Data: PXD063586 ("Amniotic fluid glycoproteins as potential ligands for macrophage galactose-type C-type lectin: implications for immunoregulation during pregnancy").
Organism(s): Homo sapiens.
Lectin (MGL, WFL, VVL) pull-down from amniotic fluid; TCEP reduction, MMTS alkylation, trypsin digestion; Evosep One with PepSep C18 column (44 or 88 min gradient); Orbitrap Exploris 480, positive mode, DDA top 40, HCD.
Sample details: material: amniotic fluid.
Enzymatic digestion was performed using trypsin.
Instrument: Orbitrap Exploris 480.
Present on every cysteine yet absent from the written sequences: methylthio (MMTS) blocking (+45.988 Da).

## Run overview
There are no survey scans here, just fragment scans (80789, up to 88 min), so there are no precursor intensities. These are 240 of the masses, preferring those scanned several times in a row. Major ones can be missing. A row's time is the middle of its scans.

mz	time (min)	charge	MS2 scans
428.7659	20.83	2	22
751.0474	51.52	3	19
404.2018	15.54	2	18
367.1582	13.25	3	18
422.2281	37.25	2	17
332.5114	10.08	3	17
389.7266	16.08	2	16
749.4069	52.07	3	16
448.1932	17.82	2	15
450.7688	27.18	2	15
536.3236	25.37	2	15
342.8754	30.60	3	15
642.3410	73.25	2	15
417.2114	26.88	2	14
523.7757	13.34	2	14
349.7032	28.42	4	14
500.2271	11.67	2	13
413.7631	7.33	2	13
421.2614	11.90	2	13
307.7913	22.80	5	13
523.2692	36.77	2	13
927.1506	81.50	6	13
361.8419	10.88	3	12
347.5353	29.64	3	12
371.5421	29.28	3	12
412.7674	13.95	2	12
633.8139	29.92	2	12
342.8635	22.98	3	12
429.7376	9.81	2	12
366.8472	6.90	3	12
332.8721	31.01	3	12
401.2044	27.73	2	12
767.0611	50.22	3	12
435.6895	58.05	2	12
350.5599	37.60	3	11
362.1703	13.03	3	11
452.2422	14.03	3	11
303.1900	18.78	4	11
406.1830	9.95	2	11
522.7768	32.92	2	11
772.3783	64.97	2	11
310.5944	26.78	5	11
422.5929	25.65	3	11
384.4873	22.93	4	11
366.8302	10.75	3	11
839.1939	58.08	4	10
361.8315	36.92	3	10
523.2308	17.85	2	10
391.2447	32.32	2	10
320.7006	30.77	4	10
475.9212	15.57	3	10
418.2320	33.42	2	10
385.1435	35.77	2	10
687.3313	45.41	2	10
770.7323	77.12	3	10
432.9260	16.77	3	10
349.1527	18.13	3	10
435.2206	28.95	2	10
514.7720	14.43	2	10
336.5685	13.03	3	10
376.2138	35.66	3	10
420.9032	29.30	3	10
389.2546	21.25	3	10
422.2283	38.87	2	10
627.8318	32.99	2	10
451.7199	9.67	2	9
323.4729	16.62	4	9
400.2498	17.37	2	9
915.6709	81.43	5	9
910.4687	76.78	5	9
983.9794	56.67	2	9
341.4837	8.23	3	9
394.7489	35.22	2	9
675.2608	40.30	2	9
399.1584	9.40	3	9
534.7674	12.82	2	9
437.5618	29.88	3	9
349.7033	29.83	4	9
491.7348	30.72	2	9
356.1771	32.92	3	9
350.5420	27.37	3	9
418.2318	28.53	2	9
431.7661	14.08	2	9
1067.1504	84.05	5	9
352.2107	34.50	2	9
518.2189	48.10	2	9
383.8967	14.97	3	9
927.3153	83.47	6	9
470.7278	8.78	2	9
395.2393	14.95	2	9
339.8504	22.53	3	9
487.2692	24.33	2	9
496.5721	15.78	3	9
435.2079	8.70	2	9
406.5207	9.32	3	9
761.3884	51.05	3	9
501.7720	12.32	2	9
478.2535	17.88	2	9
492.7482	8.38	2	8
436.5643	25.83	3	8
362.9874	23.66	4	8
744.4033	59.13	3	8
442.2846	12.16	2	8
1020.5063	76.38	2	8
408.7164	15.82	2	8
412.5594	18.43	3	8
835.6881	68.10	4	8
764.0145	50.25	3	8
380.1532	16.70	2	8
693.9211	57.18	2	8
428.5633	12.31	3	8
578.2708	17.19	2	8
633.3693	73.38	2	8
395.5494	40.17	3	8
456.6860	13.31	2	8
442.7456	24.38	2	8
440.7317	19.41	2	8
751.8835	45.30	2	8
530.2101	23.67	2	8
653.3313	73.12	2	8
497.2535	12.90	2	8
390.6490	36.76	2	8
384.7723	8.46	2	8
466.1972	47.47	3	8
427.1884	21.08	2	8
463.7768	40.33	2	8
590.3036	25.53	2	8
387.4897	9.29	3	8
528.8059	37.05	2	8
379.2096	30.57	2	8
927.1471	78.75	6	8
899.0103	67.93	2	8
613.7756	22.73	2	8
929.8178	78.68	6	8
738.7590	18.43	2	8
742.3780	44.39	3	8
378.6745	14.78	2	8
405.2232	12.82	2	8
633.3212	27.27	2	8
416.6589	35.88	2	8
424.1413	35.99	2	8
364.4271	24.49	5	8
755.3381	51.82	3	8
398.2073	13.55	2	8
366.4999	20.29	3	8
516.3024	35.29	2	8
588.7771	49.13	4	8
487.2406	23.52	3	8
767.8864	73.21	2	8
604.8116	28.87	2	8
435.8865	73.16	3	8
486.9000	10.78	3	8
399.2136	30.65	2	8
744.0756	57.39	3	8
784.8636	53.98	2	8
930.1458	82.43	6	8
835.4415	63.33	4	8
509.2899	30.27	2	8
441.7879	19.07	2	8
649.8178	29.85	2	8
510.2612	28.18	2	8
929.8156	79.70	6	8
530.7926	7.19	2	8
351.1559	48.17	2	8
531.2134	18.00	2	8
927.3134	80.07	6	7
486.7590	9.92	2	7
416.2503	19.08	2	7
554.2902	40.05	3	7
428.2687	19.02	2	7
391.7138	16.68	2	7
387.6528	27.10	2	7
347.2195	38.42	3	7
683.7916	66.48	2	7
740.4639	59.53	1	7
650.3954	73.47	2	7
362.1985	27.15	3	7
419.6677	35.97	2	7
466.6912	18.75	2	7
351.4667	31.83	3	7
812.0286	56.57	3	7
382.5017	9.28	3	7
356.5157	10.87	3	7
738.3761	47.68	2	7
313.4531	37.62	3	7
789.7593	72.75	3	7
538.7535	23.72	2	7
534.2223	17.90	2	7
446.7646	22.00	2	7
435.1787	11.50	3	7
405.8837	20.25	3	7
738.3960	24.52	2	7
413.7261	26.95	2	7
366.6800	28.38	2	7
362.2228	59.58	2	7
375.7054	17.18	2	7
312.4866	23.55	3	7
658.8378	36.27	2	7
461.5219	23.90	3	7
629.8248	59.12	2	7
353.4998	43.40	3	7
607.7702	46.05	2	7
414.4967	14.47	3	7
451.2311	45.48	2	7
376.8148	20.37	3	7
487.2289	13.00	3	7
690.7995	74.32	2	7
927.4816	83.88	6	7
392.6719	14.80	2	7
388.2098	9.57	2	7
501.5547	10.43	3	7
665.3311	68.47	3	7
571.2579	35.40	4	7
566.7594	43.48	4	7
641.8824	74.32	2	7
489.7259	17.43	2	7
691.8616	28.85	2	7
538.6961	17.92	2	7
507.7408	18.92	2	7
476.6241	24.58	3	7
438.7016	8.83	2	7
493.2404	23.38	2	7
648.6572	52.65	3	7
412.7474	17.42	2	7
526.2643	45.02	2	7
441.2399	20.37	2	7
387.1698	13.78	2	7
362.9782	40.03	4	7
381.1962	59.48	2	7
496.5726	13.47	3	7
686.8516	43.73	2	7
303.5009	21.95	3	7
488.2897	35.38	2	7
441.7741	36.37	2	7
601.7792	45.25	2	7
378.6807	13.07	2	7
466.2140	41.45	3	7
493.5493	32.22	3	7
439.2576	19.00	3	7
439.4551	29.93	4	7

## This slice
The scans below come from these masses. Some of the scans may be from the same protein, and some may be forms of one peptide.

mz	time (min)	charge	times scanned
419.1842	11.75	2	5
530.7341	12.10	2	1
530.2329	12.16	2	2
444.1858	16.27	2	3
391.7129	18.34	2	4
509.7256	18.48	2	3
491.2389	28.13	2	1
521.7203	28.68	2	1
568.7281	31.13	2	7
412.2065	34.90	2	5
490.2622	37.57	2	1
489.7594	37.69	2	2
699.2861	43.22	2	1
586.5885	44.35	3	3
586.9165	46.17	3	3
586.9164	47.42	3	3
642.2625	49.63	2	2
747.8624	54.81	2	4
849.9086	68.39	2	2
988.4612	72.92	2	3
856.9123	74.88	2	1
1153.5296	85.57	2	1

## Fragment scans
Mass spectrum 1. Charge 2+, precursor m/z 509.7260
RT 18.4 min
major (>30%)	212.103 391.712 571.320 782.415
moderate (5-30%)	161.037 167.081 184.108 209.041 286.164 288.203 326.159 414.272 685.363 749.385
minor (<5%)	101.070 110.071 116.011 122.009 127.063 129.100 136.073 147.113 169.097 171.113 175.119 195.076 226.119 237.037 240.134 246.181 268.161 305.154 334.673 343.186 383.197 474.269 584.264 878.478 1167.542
Assignment: SCPNPGEIR, probability 99%
Matched peaks:
* 175.119 = y1
* 184.108 = int PN-CO
* 209.041 = a2
* 212.103 = int PN
* 237.037 = b2
* 286.164 = y5++
* 288.203 = y2
* 334.673 = y6-NH3++
* 343.186 = y6++
* 383.197 = y7-NH3++
* 391.712 = y7++
* 474.269 = y4
* 571.320 = y5
* 685.363 = y6
* 782.415 = y7

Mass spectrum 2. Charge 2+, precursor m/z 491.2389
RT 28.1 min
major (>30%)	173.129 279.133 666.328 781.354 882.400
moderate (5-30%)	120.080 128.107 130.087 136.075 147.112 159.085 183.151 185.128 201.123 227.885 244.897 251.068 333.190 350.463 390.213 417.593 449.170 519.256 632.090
Assignment: VTDFEGWK, probability 99%
Matched peaks:
* 120.080 = immonium F
* 130.087 = y1-NH3
* 147.112 = y1
* 173.129 = a2
* 201.123 = b2
* 333.190 = y2
* 390.213 = y3
* 519.256 = y4
* 666.328 = y5
* 781.354 = y6
* 882.400 = y7

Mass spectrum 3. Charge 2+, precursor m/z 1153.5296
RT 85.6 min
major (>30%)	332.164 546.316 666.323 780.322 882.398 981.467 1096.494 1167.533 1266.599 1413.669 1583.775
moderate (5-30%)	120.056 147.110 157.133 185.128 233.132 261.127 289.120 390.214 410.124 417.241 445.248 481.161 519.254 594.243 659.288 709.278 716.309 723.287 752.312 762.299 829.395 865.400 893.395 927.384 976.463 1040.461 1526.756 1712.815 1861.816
Compared with scan 2, this peptide measures about 1324.58 Da heavier. Recurring here: that scan's y1, y3, y4, y5 and y7.
Assignment: ALM[Oxidation]LCEGLFVADVTDFEGWK, probability 99%
Matched peaks:
* 147.110 = y1
* 157.133 = a2
* 185.128 = b2
* 233.132 = int LM[Oxidation]-CO
* 261.127 = int LM[Oxidation]
* 332.164 = b3
* 390.214 = y3
* 410.124 = int M[Oxidation]LC
* 445.248 = b4
* 519.254 = y4
* 594.243 = b5
* 659.288 = b6-CH4SO
* 666.323 = y5
* 716.309 = b7-CH4SO
* 723.287 = b6
* 762.299 = b7-H2O
* 829.395 = b8-CH4SO
* 865.400 = a8
* 882.398 = y7
* 893.395 = b8
* 976.463 = b9-CH4SO
* 981.467 = y8
* 1040.461 = b9
* 1096.494 = y9
* 1167.533 = y10
* 1266.599 = y11
* 1413.669 = y12
* 1526.756 = y13
* 1583.775 = y14
* 1712.815 = y15
* 1861.816 = y16

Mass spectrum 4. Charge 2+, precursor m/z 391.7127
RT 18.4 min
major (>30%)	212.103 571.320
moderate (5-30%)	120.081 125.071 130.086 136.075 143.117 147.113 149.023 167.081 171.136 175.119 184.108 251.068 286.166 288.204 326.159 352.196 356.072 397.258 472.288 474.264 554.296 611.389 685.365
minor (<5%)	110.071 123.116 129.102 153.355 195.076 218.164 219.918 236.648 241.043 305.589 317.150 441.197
Relative to scan 1, this peptide measures about 236.03 Da lighter. Shared peaks include that scan's y1, y2, y4, y5, y5++ and y6.
Assignment: PNPGEIR, probability 99%
Matched peaks:
* 175.119 = y1
* 184.108 = a2
* 195.076 = b2-NH3
* 212.103 = b2
* 286.166 = y5++
* 288.204 = y2
* 474.264 = y4
* 554.296 = y5-NH3
* 571.320 = y5
* 685.365 = y6

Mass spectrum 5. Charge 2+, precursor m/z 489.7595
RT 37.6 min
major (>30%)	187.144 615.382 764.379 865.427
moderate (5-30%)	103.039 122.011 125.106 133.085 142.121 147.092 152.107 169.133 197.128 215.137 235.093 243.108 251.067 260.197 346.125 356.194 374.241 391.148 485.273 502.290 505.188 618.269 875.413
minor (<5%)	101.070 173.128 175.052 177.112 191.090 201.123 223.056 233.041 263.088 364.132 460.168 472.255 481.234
Assignment: LTCLQNLK, probability 99%
Matched peaks:
* 101.070 = immonium Q
* 187.144 = a2
* 197.128 = b2-H2O
* 215.137 = b2
* 235.093 = int CL-CO
* 243.108 = int QN
* 260.197 = y2
* 263.088 = int CL
* 346.125 = b3-H2O
* 356.194 = int LQN
* 364.132 = b3
* 374.241 = y3
* 391.148 = int CLQ
* 485.273 = y4-NH3
* 502.290 = y4
* 505.188 = int CLQN
* 615.382 = y5
* 764.379 = y6
* 865.427 = y7

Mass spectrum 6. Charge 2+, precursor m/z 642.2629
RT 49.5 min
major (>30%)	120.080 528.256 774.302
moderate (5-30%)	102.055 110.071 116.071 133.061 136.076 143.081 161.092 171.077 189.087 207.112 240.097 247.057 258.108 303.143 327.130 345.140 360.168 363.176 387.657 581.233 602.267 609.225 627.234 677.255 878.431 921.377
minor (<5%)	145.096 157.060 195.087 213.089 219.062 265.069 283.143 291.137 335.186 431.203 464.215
Assignment: STSSFPCPAGHF, probability 99%
Matched peaks:
* 110.071 = immonium H
* 120.080 = immonium F
* 161.092 = a2
* 171.077 = b2-H2O
* 189.087 = b2
* 195.087 = int GH
* 219.062 = int PC-CO
* 247.057 = int PC
* 258.108 = b3-H2O
* 303.143 = y2
* 345.140 = b4-H2O
* 360.168 = y3
* 363.176 = int PAGH
* 387.657 = y7++
* 431.203 = y4
* 528.256 = y5
* 609.225 = int PCPAGH
* 677.255 = y6
* 774.302 = y7
* 921.377 = y8

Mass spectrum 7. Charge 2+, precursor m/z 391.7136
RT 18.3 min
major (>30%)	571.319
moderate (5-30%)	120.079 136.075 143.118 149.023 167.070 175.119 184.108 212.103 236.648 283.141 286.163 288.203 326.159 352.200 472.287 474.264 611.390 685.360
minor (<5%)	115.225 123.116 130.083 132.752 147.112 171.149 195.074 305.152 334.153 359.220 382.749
Same precursor as scan 4 and at about the same time. The peaks in common include scan 4's b2, y1, y2, y4, y5, y5++ and y6.
Assignment: PNPGEIR, probability 90%
Matched peaks:
* 175.119 = y1
* 184.108 = a2
* 195.074 = b2-NH3
* 212.103 = b2
* 286.163 = y5++
* 288.203 = y2
* 474.264 = y4
* 571.319 = y5
* 685.360 = y6

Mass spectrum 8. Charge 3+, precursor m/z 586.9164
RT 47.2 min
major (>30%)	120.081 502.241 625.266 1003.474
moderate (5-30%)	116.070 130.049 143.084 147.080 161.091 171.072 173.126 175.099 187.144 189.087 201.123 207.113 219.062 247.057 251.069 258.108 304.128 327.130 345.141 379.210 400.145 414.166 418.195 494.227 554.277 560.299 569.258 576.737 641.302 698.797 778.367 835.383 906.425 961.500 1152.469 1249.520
Against scan 6, this peptide measures about 475.22 Da heavier. The peaks in common include scan 6's b2. Moved by the same mass: scan 6's y2 to 778.367 (y6 here), y3 to 835.383 (y7 here), y4 to 906.425 (y8 here), y5 to 1003.474 (y9 here), y6 to 1152.469 (y10 here).
Assignment: STSSFPCPAGHFN[Deamidated]GFR, probability 99%
Matched peaks:
* 120.081 = immonium F
* 161.091 = a2
* 189.087 = b2
* 219.062 = int PC-CO
* 247.057 = int PC
* 258.108 = b3-H2O
* 345.141 = b4-H2O
* 379.210 = y3
* 418.195 = y7++
* 502.241 = y9++
* 576.737 = y10++
* 625.266 = y11++
* 641.302 = y5
* 698.797 = y12++
* 778.367 = y6
* 835.383 = y7
* 906.425 = y8
* 1003.474 = y9
* 1152.469 = y10
* 1249.520 = y11

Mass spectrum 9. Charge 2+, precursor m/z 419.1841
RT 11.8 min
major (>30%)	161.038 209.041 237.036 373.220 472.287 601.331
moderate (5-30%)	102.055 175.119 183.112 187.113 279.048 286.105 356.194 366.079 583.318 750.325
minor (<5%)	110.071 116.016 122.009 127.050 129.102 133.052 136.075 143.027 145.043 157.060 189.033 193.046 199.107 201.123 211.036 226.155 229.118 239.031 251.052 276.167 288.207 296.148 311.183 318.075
Assignment: SCEVPTR, probability 99%
Matched peaks:
* 102.055 = immonium E
* 175.119 = y1
* 199.107 = int PT
* 201.123 = int EV-CO
* 209.041 = a2
* 229.118 = int EV
* 237.036 = b2
* 251.052 = int CE-CO
* 276.167 = y2
* 279.048 = int CE
* 356.194 = y3-NH3
* 366.079 = b3
* 373.220 = y3
* 472.287 = y4
* 583.318 = y5-H2O
* 601.331 = y5
* 750.325 = y6

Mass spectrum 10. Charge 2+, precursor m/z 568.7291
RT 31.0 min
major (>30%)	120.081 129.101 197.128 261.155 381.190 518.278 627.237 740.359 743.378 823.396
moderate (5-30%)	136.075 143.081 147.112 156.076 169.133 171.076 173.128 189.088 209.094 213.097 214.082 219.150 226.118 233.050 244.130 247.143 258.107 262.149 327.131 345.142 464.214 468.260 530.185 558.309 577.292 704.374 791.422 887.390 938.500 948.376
Against scan 6, this peptide measures about 147.07 Da lighter. Recurring here: scan 6's b2. Moved by the same mass: that scan's y2 to 156.076 (y1 here), y3 to 213.097 (y2 here), y5 to 381.190 (y4 here), y6 to 530.185 (y5 here), y7 to 627.237 (y6 here).
Assignment: STSSFPCPAGH, probability 99%
Matched peaks:
* 120.081 = immonium F
* 156.076 = y1
* 171.076 = b2-H2O
* 189.088 = b2
* 213.097 = y2
* 226.118 = int PAG
* 258.107 = b3-H2O
* 345.142 = b4-H2O
* 381.190 = y4
* 530.185 = y5
* 627.237 = y6
* 948.376 = y9

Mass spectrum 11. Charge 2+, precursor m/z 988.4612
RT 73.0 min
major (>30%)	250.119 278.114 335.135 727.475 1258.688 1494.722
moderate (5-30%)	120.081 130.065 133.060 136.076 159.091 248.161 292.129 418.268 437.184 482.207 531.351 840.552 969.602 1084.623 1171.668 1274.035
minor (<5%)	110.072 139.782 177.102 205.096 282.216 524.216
Assignment: NYGFSCSSDELPVLGLTK, probability 99%
Matched peaks:
* 120.081 = immonium F
* 136.076 = immonium Y
* 177.102 = int GF-CO
* 205.096 = int GF
* 248.161 = y2
* 250.119 = a2
* 278.114 = b2
* 292.129 = int GFS
* 335.135 = b3
* 418.268 = y4
* 482.207 = b4
* 531.351 = y5
* 727.475 = y7
* 840.552 = y8
* 969.602 = y9
* 1084.623 = y10
* 1171.668 = y11
* 1258.688 = y12
* 1494.722 = y14

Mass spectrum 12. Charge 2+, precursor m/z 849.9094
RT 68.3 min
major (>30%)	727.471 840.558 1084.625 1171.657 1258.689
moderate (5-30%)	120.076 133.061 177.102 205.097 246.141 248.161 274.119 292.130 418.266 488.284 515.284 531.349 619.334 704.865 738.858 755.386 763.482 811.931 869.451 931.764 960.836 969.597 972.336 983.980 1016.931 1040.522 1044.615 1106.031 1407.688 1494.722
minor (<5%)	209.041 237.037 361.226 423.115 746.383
Relative to scan 11, the neutral mass is about 277.10 Da lighter. Recurring here: scan 11's y5, y7, y8, y9, y10, y11, y12 and y14. Moved by the same mass: that scan's b4 to 205.097 (b2 here).
Assignment: GFSCSSDELPVLGLTK, probability 99%
Matched peaks:
* 177.102 = a2
* 205.097 = b2
* 209.041 = int SC-CO
* 237.037 = int SC
* 248.161 = y2
* 274.119 = b3-H2O
* 292.130 = b3
* 418.266 = y4
* 423.115 = b4-H2O
* 531.349 = y5
* 727.471 = y7
* 738.858 = y14-H2O++
* 840.558 = y8
* 969.597 = y9
* 972.336 = b9
* 1084.625 = y10
* 1171.657 = y11
* 1258.689 = y12
* 1407.688 = y13
* 1494.722 = y14

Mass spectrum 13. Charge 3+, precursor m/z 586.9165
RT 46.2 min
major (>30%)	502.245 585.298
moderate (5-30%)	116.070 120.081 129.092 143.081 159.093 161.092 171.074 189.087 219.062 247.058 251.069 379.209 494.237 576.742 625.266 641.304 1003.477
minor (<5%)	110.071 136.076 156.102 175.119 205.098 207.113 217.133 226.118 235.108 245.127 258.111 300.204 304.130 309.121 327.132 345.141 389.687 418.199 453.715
Same precursor as scan 8. Recurring here: that scan's b2, y3, y5, y7++, y9, y9++, y10++ and y11++.
Assignment: STSSFPCPAGHFN[Deamidated]GFR, probability 99%
Matched peaks:
* 110.071 = immonium H
* 120.081 = immonium F
* 161.092 = a2
* 171.074 = b2-H2O
* 175.119 = y1
* 189.087 = b2
* 205.098 = int GF
* 207.113 = int SF-CO
* 217.133 = int FP-CO
* 219.062 = int PC-CO
* 226.118 = int PAG
* 235.108 = int SF
* 245.127 = int FP
* 247.058 = int PC
* 258.111 = b3-H2O
* 345.141 = b4-H2O
* 379.209 = y3
* 389.687 = y6++
* 418.199 = y7++
* 453.715 = y8++
* 494.237 = y4
* 502.245 = y9++
* 576.742 = y10++
* 625.266 = y11++
* 641.304 = y5
* 1003.477 = y9

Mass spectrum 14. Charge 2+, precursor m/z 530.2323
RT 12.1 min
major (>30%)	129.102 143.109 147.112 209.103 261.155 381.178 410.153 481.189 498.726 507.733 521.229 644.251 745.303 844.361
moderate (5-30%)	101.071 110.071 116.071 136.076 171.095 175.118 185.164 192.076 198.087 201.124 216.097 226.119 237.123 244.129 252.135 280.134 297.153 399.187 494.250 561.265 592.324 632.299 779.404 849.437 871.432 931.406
Assignment: QSVTYACNK, probability 99%
Matched peaks:
* 101.071 = a1
* 129.102 = y1-H2O
* 136.076 = immonium Y
* 147.112 = y1
* 198.087 = b2-H2O
* 201.124 = int VT
* 216.097 = b2
* 244.129 = y2-NH3
* 261.155 = y2
* 297.153 = b3-H2O
* 399.187 = b4-NH3
* 410.153 = y3
* 481.189 = y4
* 521.229 = precursor-H2O++
* 561.265 = b5-H2O
* 632.299 = b6-H2O
* 644.251 = y5
* 745.303 = y6
* 844.361 = y7
* 931.406 = y8

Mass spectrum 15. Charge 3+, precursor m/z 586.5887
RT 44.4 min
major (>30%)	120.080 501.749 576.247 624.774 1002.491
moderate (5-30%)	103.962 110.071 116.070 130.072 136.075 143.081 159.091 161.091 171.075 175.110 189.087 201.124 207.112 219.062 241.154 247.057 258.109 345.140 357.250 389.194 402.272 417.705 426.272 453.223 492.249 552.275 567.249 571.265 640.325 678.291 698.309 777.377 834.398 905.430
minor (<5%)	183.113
Relative to scan 8, the neutral mass is about 0.98 Da lighter. The peaks in common include scan 8's b2. Shifted by that mass, divided by the ion's charge: that scan's y5 to 640.325, y6 to 777.377, y7 to 834.398, y7++ to 417.705, y8 to 905.430.
Assignment: STSSFPCPAGHFNGFR, probability 99%
Matched peaks:
* 110.071 = immonium H
* 120.080 = immonium F
* 161.091 = a2
* 171.075 = b2-H2O
* 189.087 = b2
* 219.062 = int PC-CO
* 247.057 = int PC
* 258.109 = b3-H2O
* 345.140 = b4-H2O
* 389.194 = y6++
* 417.705 = y7++
* 453.223 = y8++
* 501.749 = y9++
* 576.247 = y10++
* 624.774 = y11++
* 640.325 = y5
* 698.309 = y12++
* 777.377 = y6
* 834.398 = y7
* 905.430 = y8
* 1002.491 = y9

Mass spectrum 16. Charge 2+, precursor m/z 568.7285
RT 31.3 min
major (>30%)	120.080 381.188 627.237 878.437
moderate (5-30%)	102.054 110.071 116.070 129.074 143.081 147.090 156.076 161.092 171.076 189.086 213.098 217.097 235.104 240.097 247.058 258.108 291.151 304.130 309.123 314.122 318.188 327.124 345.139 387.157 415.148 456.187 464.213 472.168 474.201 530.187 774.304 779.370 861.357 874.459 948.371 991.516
The same precursor as scan 10 and at about the same time. Shared peaks include scan 10's b2, y1, y2, y4, y5, y6 and y9.
Assignment: STSSFPCPAGH, probability 99%
Matched peaks:
* 110.071 = immonium H
* 120.080 = immonium F
* 156.076 = y1
* 161.092 = a2
* 171.076 = b2-H2O
* 189.086 = b2
* 213.098 = y2
* 247.058 = int PC
* 258.108 = b3-H2O
* 314.122 = y6++
* 345.139 = b4-H2O
* 381.188 = y4
* 415.148 = int PCPA
* 472.168 = int PCPAG
* 530.187 = y5
* 627.237 = y6
* 774.304 = y7
* 948.371 = y9

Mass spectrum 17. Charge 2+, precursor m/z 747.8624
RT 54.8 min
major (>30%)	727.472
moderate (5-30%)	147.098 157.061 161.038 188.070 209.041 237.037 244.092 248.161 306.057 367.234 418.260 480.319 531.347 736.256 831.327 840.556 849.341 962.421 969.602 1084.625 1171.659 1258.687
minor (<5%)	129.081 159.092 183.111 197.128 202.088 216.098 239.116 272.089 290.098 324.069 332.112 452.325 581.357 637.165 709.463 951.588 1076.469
Against scan 12, this peptide measures about 204.09 Da lighter. Shared peaks include that scan's y2, y5, y7, y8, y9, y10, y11 and y12.
Assignment: SCSSDELPVLGLTK, probability 99%
Matched peaks:
* 197.128 = int PV
* 209.041 = a2
* 237.037 = b2
* 248.161 = y2
* 272.089 = int SSD-H2O
* 290.098 = int SSD
* 306.057 = b3-H2O
* 324.069 = b3
* 332.112 = int SDE
* 367.234 = int PVLG
* 480.319 = int PVLGL
* 531.347 = y5
* 637.165 = b6-H2O
* 709.463 = y7-H2O
* 727.472 = y7
* 840.556 = y8
* 951.588 = y9-H2O
* 969.602 = y9
* 1084.625 = y10
* 1171.659 = y11
* 1258.687 = y12

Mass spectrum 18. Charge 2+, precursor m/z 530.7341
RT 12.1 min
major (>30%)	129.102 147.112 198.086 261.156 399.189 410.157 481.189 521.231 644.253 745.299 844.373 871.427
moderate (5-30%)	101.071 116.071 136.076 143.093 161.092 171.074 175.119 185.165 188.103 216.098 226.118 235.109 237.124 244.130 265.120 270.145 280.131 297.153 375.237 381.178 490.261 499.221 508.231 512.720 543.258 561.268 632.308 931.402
Assignment: QSVTYACNK isolated at M+1, probability 99%
Matched peaks:
* 101.071 = a1
* 129.102 = y1-H2O
* 136.076 = immonium Y
* 147.112 = y1
* 188.103 = a2
* 198.086 = b2-H2O
* 216.098 = b2
* 235.109 = int YA
* 237.124 = int TY-CO
* 244.130 = y2-NH3
* 261.156 = y2
* 265.120 = int TY
* 297.153 = b3-H2O
* 399.189 = b4-NH3
* 410.157 = y3
* 481.189 = y4
* 521.231 = precursor-H2O++
* 561.268 = b5-H2O
* 632.308 = b6-H2O
* 644.253 = y5
* 745.299 = y6
* 844.373 = y7
* 931.402 = y8

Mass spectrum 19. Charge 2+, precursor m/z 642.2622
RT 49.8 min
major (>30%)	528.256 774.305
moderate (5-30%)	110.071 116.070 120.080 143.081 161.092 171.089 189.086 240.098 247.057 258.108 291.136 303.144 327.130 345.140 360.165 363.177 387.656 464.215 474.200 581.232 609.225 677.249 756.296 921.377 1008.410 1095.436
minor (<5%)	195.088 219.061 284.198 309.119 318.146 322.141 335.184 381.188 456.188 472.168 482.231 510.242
Same precursor as scan 6 and at about the same time. Shared peaks include that scan's b2, y2, y3, y5, y6, y7, y7++ and y8.
Assignment: STSSFPCPAGHF, probability 99%
Matched peaks:
* 110.071 = immonium H
* 120.080 = immonium F
* 161.092 = a2
* 189.086 = b2
* 195.088 = int GH
* 219.061 = int PC-CO
* 247.057 = int PC
* 258.108 = b3-H2O
* 303.144 = y2
* 322.141 = int SSF
* 345.140 = b4-H2O
* 360.165 = y3
* 363.177 = int PAGH
* 387.656 = y7++
* 472.168 = int PCPAG
* 528.256 = y5
* 609.225 = int PCPAGH
* 677.249 = y6
* 774.305 = y7
* 921.377 = y8
* 1008.410 = y9
* 1095.436 = y10

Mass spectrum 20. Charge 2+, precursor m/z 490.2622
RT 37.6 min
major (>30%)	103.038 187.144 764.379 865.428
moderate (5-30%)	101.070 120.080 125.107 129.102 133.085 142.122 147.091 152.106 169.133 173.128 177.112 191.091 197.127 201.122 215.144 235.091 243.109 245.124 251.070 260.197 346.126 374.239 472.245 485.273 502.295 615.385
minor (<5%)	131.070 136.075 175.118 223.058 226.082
Assignment: LTCLQNLK isolated at M+1, probability 99%
Matched peaks:
* 101.070 = immonium Q
* 129.102 = y1-H2O
* 187.144 = a2
* 197.127 = b2-H2O
* 243.109 = int QN
* 260.197 = y2
* 346.126 = b3-H2O
* 374.239 = y3
* 485.273 = y4-NH3
* 502.295 = y4
* 615.385 = y5
* 764.379 = y6
* 865.428 = y7

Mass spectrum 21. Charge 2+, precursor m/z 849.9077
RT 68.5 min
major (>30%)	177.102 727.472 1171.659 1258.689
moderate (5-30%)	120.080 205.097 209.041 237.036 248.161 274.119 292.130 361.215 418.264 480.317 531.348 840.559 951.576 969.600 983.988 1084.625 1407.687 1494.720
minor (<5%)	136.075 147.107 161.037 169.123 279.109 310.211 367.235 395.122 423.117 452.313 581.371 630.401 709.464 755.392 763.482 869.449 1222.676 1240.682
Same precursor as scan 12 and at about the same time. The peaks in common include scan 12's y7, y8, y9, y10, y11, y12, y13 and y14.
Assignment: GFSCSSDELPVLGLTK, probability 99%
Matched peaks:
* 120.080 = immonium F
* 177.102 = a2
* 205.097 = b2
* 209.041 = int SC-CO
* 237.036 = int SC
* 248.161 = y2
* 274.119 = b3-H2O
* 292.130 = b3
* 310.211 = int LPV
* 367.235 = int PVLG
* 418.264 = y4
* 423.117 = b4-H2O
* 480.317 = int PVLGL
* 531.348 = y5
* 709.464 = y7-H2O
* 727.472 = y7
* 840.559 = y8
* 969.600 = y9
* 1084.625 = y10
* 1171.659 = y11
* 1240.682 = y12-H2O
* 1258.689 = y12
* 1407.687 = y13
* 1494.720 = y14

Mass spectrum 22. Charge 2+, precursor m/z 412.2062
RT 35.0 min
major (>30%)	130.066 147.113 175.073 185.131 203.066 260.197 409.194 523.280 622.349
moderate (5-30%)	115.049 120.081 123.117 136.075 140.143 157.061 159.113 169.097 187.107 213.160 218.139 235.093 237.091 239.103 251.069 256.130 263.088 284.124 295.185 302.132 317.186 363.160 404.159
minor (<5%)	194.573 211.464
Assignment: DSVICLK, probability 90%
Matched peaks:
* 147.113 = y1
* 175.073 = a2
* 203.066 = b2
* 260.197 = y2
* 284.124 = b3-H2O
* 302.132 = b3
* 409.194 = y3

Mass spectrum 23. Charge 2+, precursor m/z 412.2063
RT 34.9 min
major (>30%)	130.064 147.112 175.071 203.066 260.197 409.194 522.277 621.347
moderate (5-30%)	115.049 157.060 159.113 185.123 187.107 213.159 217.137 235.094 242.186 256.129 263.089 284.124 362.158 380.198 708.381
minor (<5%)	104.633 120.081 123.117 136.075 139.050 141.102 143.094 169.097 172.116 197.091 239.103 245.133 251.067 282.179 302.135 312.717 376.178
The same precursor as scan 22 and at about the same time. The peaks in common include that scan's b2, b3, y1, y2 and y3.
Assignment: DSVICLK, probability 99%
Matched peaks:
* 147.112 = y1
* 159.113 = int SV-CO
* 169.097 = int SV-H2O
* 175.071 = a2
* 187.107 = int SV
* 203.066 = b2
* 213.159 = int VI
* 235.094 = int IC-CO
* 242.186 = y2-H2O
* 260.197 = y2
* 263.089 = int IC
* 284.124 = b3-H2O
* 302.135 = b3
* 362.158 = int VIC
* 409.194 = y3
* 522.277 = y4
* 621.347 = y5
* 708.381 = y6

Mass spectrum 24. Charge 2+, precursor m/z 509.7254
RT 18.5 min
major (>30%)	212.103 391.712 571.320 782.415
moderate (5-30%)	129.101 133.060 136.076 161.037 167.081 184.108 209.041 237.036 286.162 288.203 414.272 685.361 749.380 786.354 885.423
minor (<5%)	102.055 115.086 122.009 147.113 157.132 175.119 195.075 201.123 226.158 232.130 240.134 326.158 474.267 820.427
The same precursor as scan 1 and at about the same time. Recurring here: scan 1's y1, y2, y4, y5, y5++, y6, y7 and y7++.
Assignment: SCPNPGEIR, probability 99%
Matched peaks:
* 102.055 = immonium E
* 175.119 = y1
* 184.108 = int PN-CO
* 209.041 = a2
* 212.103 = int PN
* 237.036 = b2
* 286.162 = y5++
* 288.203 = y2
* 391.712 = y7++
* 474.267 = y4
* 571.320 = y5
* 685.361 = y6
* 782.415 = y7

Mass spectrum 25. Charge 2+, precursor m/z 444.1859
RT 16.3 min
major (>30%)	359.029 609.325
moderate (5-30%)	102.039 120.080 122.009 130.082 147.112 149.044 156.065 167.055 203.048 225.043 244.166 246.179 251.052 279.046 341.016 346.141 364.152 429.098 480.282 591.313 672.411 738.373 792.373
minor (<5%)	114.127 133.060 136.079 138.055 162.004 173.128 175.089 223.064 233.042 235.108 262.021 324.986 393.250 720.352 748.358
Assignment: CEESFVK, probability 99%
Matched peaks:
* 120.080 = immonium F
* 122.009 = a1
* 147.112 = y1
* 246.179 = y2
* 251.052 = a2
* 279.046 = b2
* 346.141 = int ESF-H2O
* 364.152 = int ESF
* 393.250 = y3
* 480.282 = y4
* 591.313 = y5-H2O
* 609.325 = y5
* 720.352 = y6-H2O
* 738.373 = y6

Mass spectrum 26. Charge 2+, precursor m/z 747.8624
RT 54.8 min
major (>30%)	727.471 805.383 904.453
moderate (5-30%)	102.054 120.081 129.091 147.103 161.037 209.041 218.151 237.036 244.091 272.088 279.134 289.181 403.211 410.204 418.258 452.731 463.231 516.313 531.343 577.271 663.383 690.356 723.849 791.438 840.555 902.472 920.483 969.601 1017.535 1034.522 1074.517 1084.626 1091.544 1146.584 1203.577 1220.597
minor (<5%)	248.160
Same precursor as scan 17 and at about the same time. Recurring here: scan 17's b2, y2, y7, y8, y9 and y10.
Assignment: SCSSDELPVLGLTK, probability 99%
Matched peaks:
* 102.054 = immonium E
* 209.041 = a2
* 237.036 = b2
* 248.160 = y2
* 727.471 = y7
* 840.555 = y8
* 969.601 = y9
* 1084.626 = y10

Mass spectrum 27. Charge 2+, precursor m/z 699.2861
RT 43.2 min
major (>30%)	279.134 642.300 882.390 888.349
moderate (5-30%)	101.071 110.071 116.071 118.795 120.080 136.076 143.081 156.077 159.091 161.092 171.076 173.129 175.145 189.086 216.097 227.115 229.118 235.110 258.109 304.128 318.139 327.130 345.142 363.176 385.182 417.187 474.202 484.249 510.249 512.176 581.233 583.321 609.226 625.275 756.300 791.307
Against scan 6, the neutral mass is about 114.05 Da heavier. Recurring here: scan 6's b2. Moved by the same mass: scan 6's y2 to 417.187 (y3 here), y5 to 642.300 (y6 here), y7 to 888.349 (y8 here).
Assignment: STSSFPCPAGHFN, probability 99%
Matched peaks:
* 110.071 = immonium H
* 120.080 = immonium F
* 161.092 = a2
* 171.076 = b2-H2O
* 189.086 = b2
* 235.110 = int SF
* 258.109 = b3-H2O
* 345.142 = b4-H2O
* 363.176 = int PAGH
* 417.187 = y3
* 510.249 = int PAGHF
* 609.226 = int PCPAGH
* 625.275 = y6-NH3
* 642.300 = y6
* 888.349 = y8

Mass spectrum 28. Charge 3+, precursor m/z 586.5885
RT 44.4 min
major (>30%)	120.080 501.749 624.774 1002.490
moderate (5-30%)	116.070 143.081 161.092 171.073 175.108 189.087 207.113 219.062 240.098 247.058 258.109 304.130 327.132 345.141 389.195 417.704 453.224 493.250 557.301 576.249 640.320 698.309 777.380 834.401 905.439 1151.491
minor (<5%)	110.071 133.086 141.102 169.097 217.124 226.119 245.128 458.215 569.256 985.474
The same precursor as scan 15 and at about the same time. The peaks in common include scan 15's y7++, y8, y8++, y9, y9++, y10++, y11++ and y12++.
Assignment: STSSFPCPAGHFNGFR, probability 99%
Matched peaks:
* 110.071 = immonium H
* 120.080 = immonium F
* 141.102 = int PA-CO
* 161.092 = a2
* 169.097 = int PA
* 189.087 = b2
* 219.062 = int PC-CO
* 226.119 = int PAG
* 245.128 = int FP
* 247.058 = int PC
* 258.109 = b3-H2O
* 345.141 = b4-H2O
* 389.195 = y6++
* 417.704 = y7++
* 453.224 = y8++
* 493.250 = y4
* 501.749 = y9++
* 576.249 = y10++
* 624.774 = y11++
* 640.320 = y5
* 698.309 = y12++
* 777.380 = y6
* 834.401 = y7
* 905.439 = y8
* 985.474 = y9-NH3
* 1002.490 = y9
* 1151.491 = y10

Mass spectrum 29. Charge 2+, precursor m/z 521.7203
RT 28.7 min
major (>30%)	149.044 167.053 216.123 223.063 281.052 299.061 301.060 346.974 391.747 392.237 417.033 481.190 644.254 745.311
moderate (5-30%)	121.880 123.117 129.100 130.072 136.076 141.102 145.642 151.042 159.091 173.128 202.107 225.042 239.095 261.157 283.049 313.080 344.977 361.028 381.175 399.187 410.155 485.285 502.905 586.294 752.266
Against scan 14, the neutral mass is about 17.02 Da lighter. Shared peaks include scan 14's y2, y3, y4, y5 and y6.
Assignment: [Gln->pyro-Glu]-QSVTYACNK, probability 99%
Matched peaks:
* 136.076 = immonium Y
* 261.157 = y2
* 381.175 = b4-H2O
* 399.187 = b4
* 410.155 = y3
* 481.190 = y4
* 644.254 = y5
* 745.311 = y6

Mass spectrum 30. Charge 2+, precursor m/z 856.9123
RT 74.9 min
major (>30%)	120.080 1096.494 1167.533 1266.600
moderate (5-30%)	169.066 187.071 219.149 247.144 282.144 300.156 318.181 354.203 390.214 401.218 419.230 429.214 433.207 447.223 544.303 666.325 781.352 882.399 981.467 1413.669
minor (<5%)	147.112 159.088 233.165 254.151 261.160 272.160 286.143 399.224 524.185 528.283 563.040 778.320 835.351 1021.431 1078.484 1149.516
Against scan 2, the neutral mass is about 731.35 Da heavier. Shared peaks include that scan's y1, y3, y5, y6 and y7.
Assignment: EGLFVADVTDFEGWK, probability 99%
Matched peaks:
* 120.080 = immonium F
* 147.112 = y1
* 187.071 = b2
* 219.149 = int FV-CO
* 233.165 = int LF-CO
* 247.144 = int FV
* 261.160 = int LF
* 272.160 = a3
* 282.144 = b3-H2O
* 300.156 = b3
* 318.181 = int GLF
* 390.214 = y3
* 419.230 = a4
* 429.214 = b4-H2O
* 433.207 = int FVAD
* 447.223 = b4
* 528.283 = b5-H2O
* 666.325 = y5
* 781.352 = y6
* 882.399 = y7
* 981.467 = y8
* 1078.484 = y9-H2O
* 1096.494 = y9
* 1149.516 = y10-H2O
* 1167.533 = y10
* 1266.600 = y11
* 1413.669 = y12

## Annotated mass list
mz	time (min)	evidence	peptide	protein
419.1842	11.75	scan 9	SCEVPTR	CD55
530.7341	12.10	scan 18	QSVTYACNK isolated at M+1	CD55
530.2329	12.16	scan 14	QSVTYACNK	CD55
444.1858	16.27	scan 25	CEESFVK	CD55 (or a close relative)
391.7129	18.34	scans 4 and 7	PNPGEIR	CD55
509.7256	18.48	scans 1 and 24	SCPNPGEIR	CD55
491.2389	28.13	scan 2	VTDFEGWK	LGALS3BP
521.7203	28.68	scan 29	[Gln->pyro-Glu]-QSVTYACNK	CD55
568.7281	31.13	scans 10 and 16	STSSFPCPAGH	LGALS3BP
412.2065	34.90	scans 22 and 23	DSVICLK	CD55
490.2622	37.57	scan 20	LTCLQNLK isolated at M+1	CD55
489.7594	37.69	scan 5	LTCLQNLK	CD55
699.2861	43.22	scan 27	STSSFPCPAGHFN	LGALS3BP
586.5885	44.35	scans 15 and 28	STSSFPCPAGHFNGFR	LGALS3BP
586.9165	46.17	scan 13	STSSFPCPAGHFN[Deamidated]GFR	LGALS3BP
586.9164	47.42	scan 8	STSSFPCPAGHFN[Deamidated]GFR	LGALS3BP
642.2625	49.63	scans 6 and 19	STSSFPCPAGHF	LGALS3BP
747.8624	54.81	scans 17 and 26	SCSSDELPVLGLTK	LGALS3BP
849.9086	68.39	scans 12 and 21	GFSCSSDELPVLGLTK	LGALS3BP
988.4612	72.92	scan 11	NYGFSCSSDELPVLGLTK	LGALS3BP
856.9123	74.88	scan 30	EGLFVADVTDFEGWK	LGALS3BP
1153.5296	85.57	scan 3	ALM[Oxidation]LCEGLFVADVTDFEGWK	LGALS3BP

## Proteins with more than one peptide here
- Scans 1, 4, 5, 7, 9, 14, 18, 20, 22, 23, 24, 25 and 29: 7 peptides of Complement decay-accelerating factor (CD55, P08174). These scans cover residues 65-71, 77-83, 97-103, 143-150, 162-170 and 247-255 of its 381 residues. 1 of the peptides could also come from a close relative.
- Scans 2, 3, 6, 8, 10, 11, 12, 13, 15, 16, 17, 19, 21, 26, 27, 28 and 30: 10 peptides of Galectin-3-binding protein (LGALS3BP, Q08380). These scans cover residues 491-508, 522-541 and 555-570 of its 585 residues.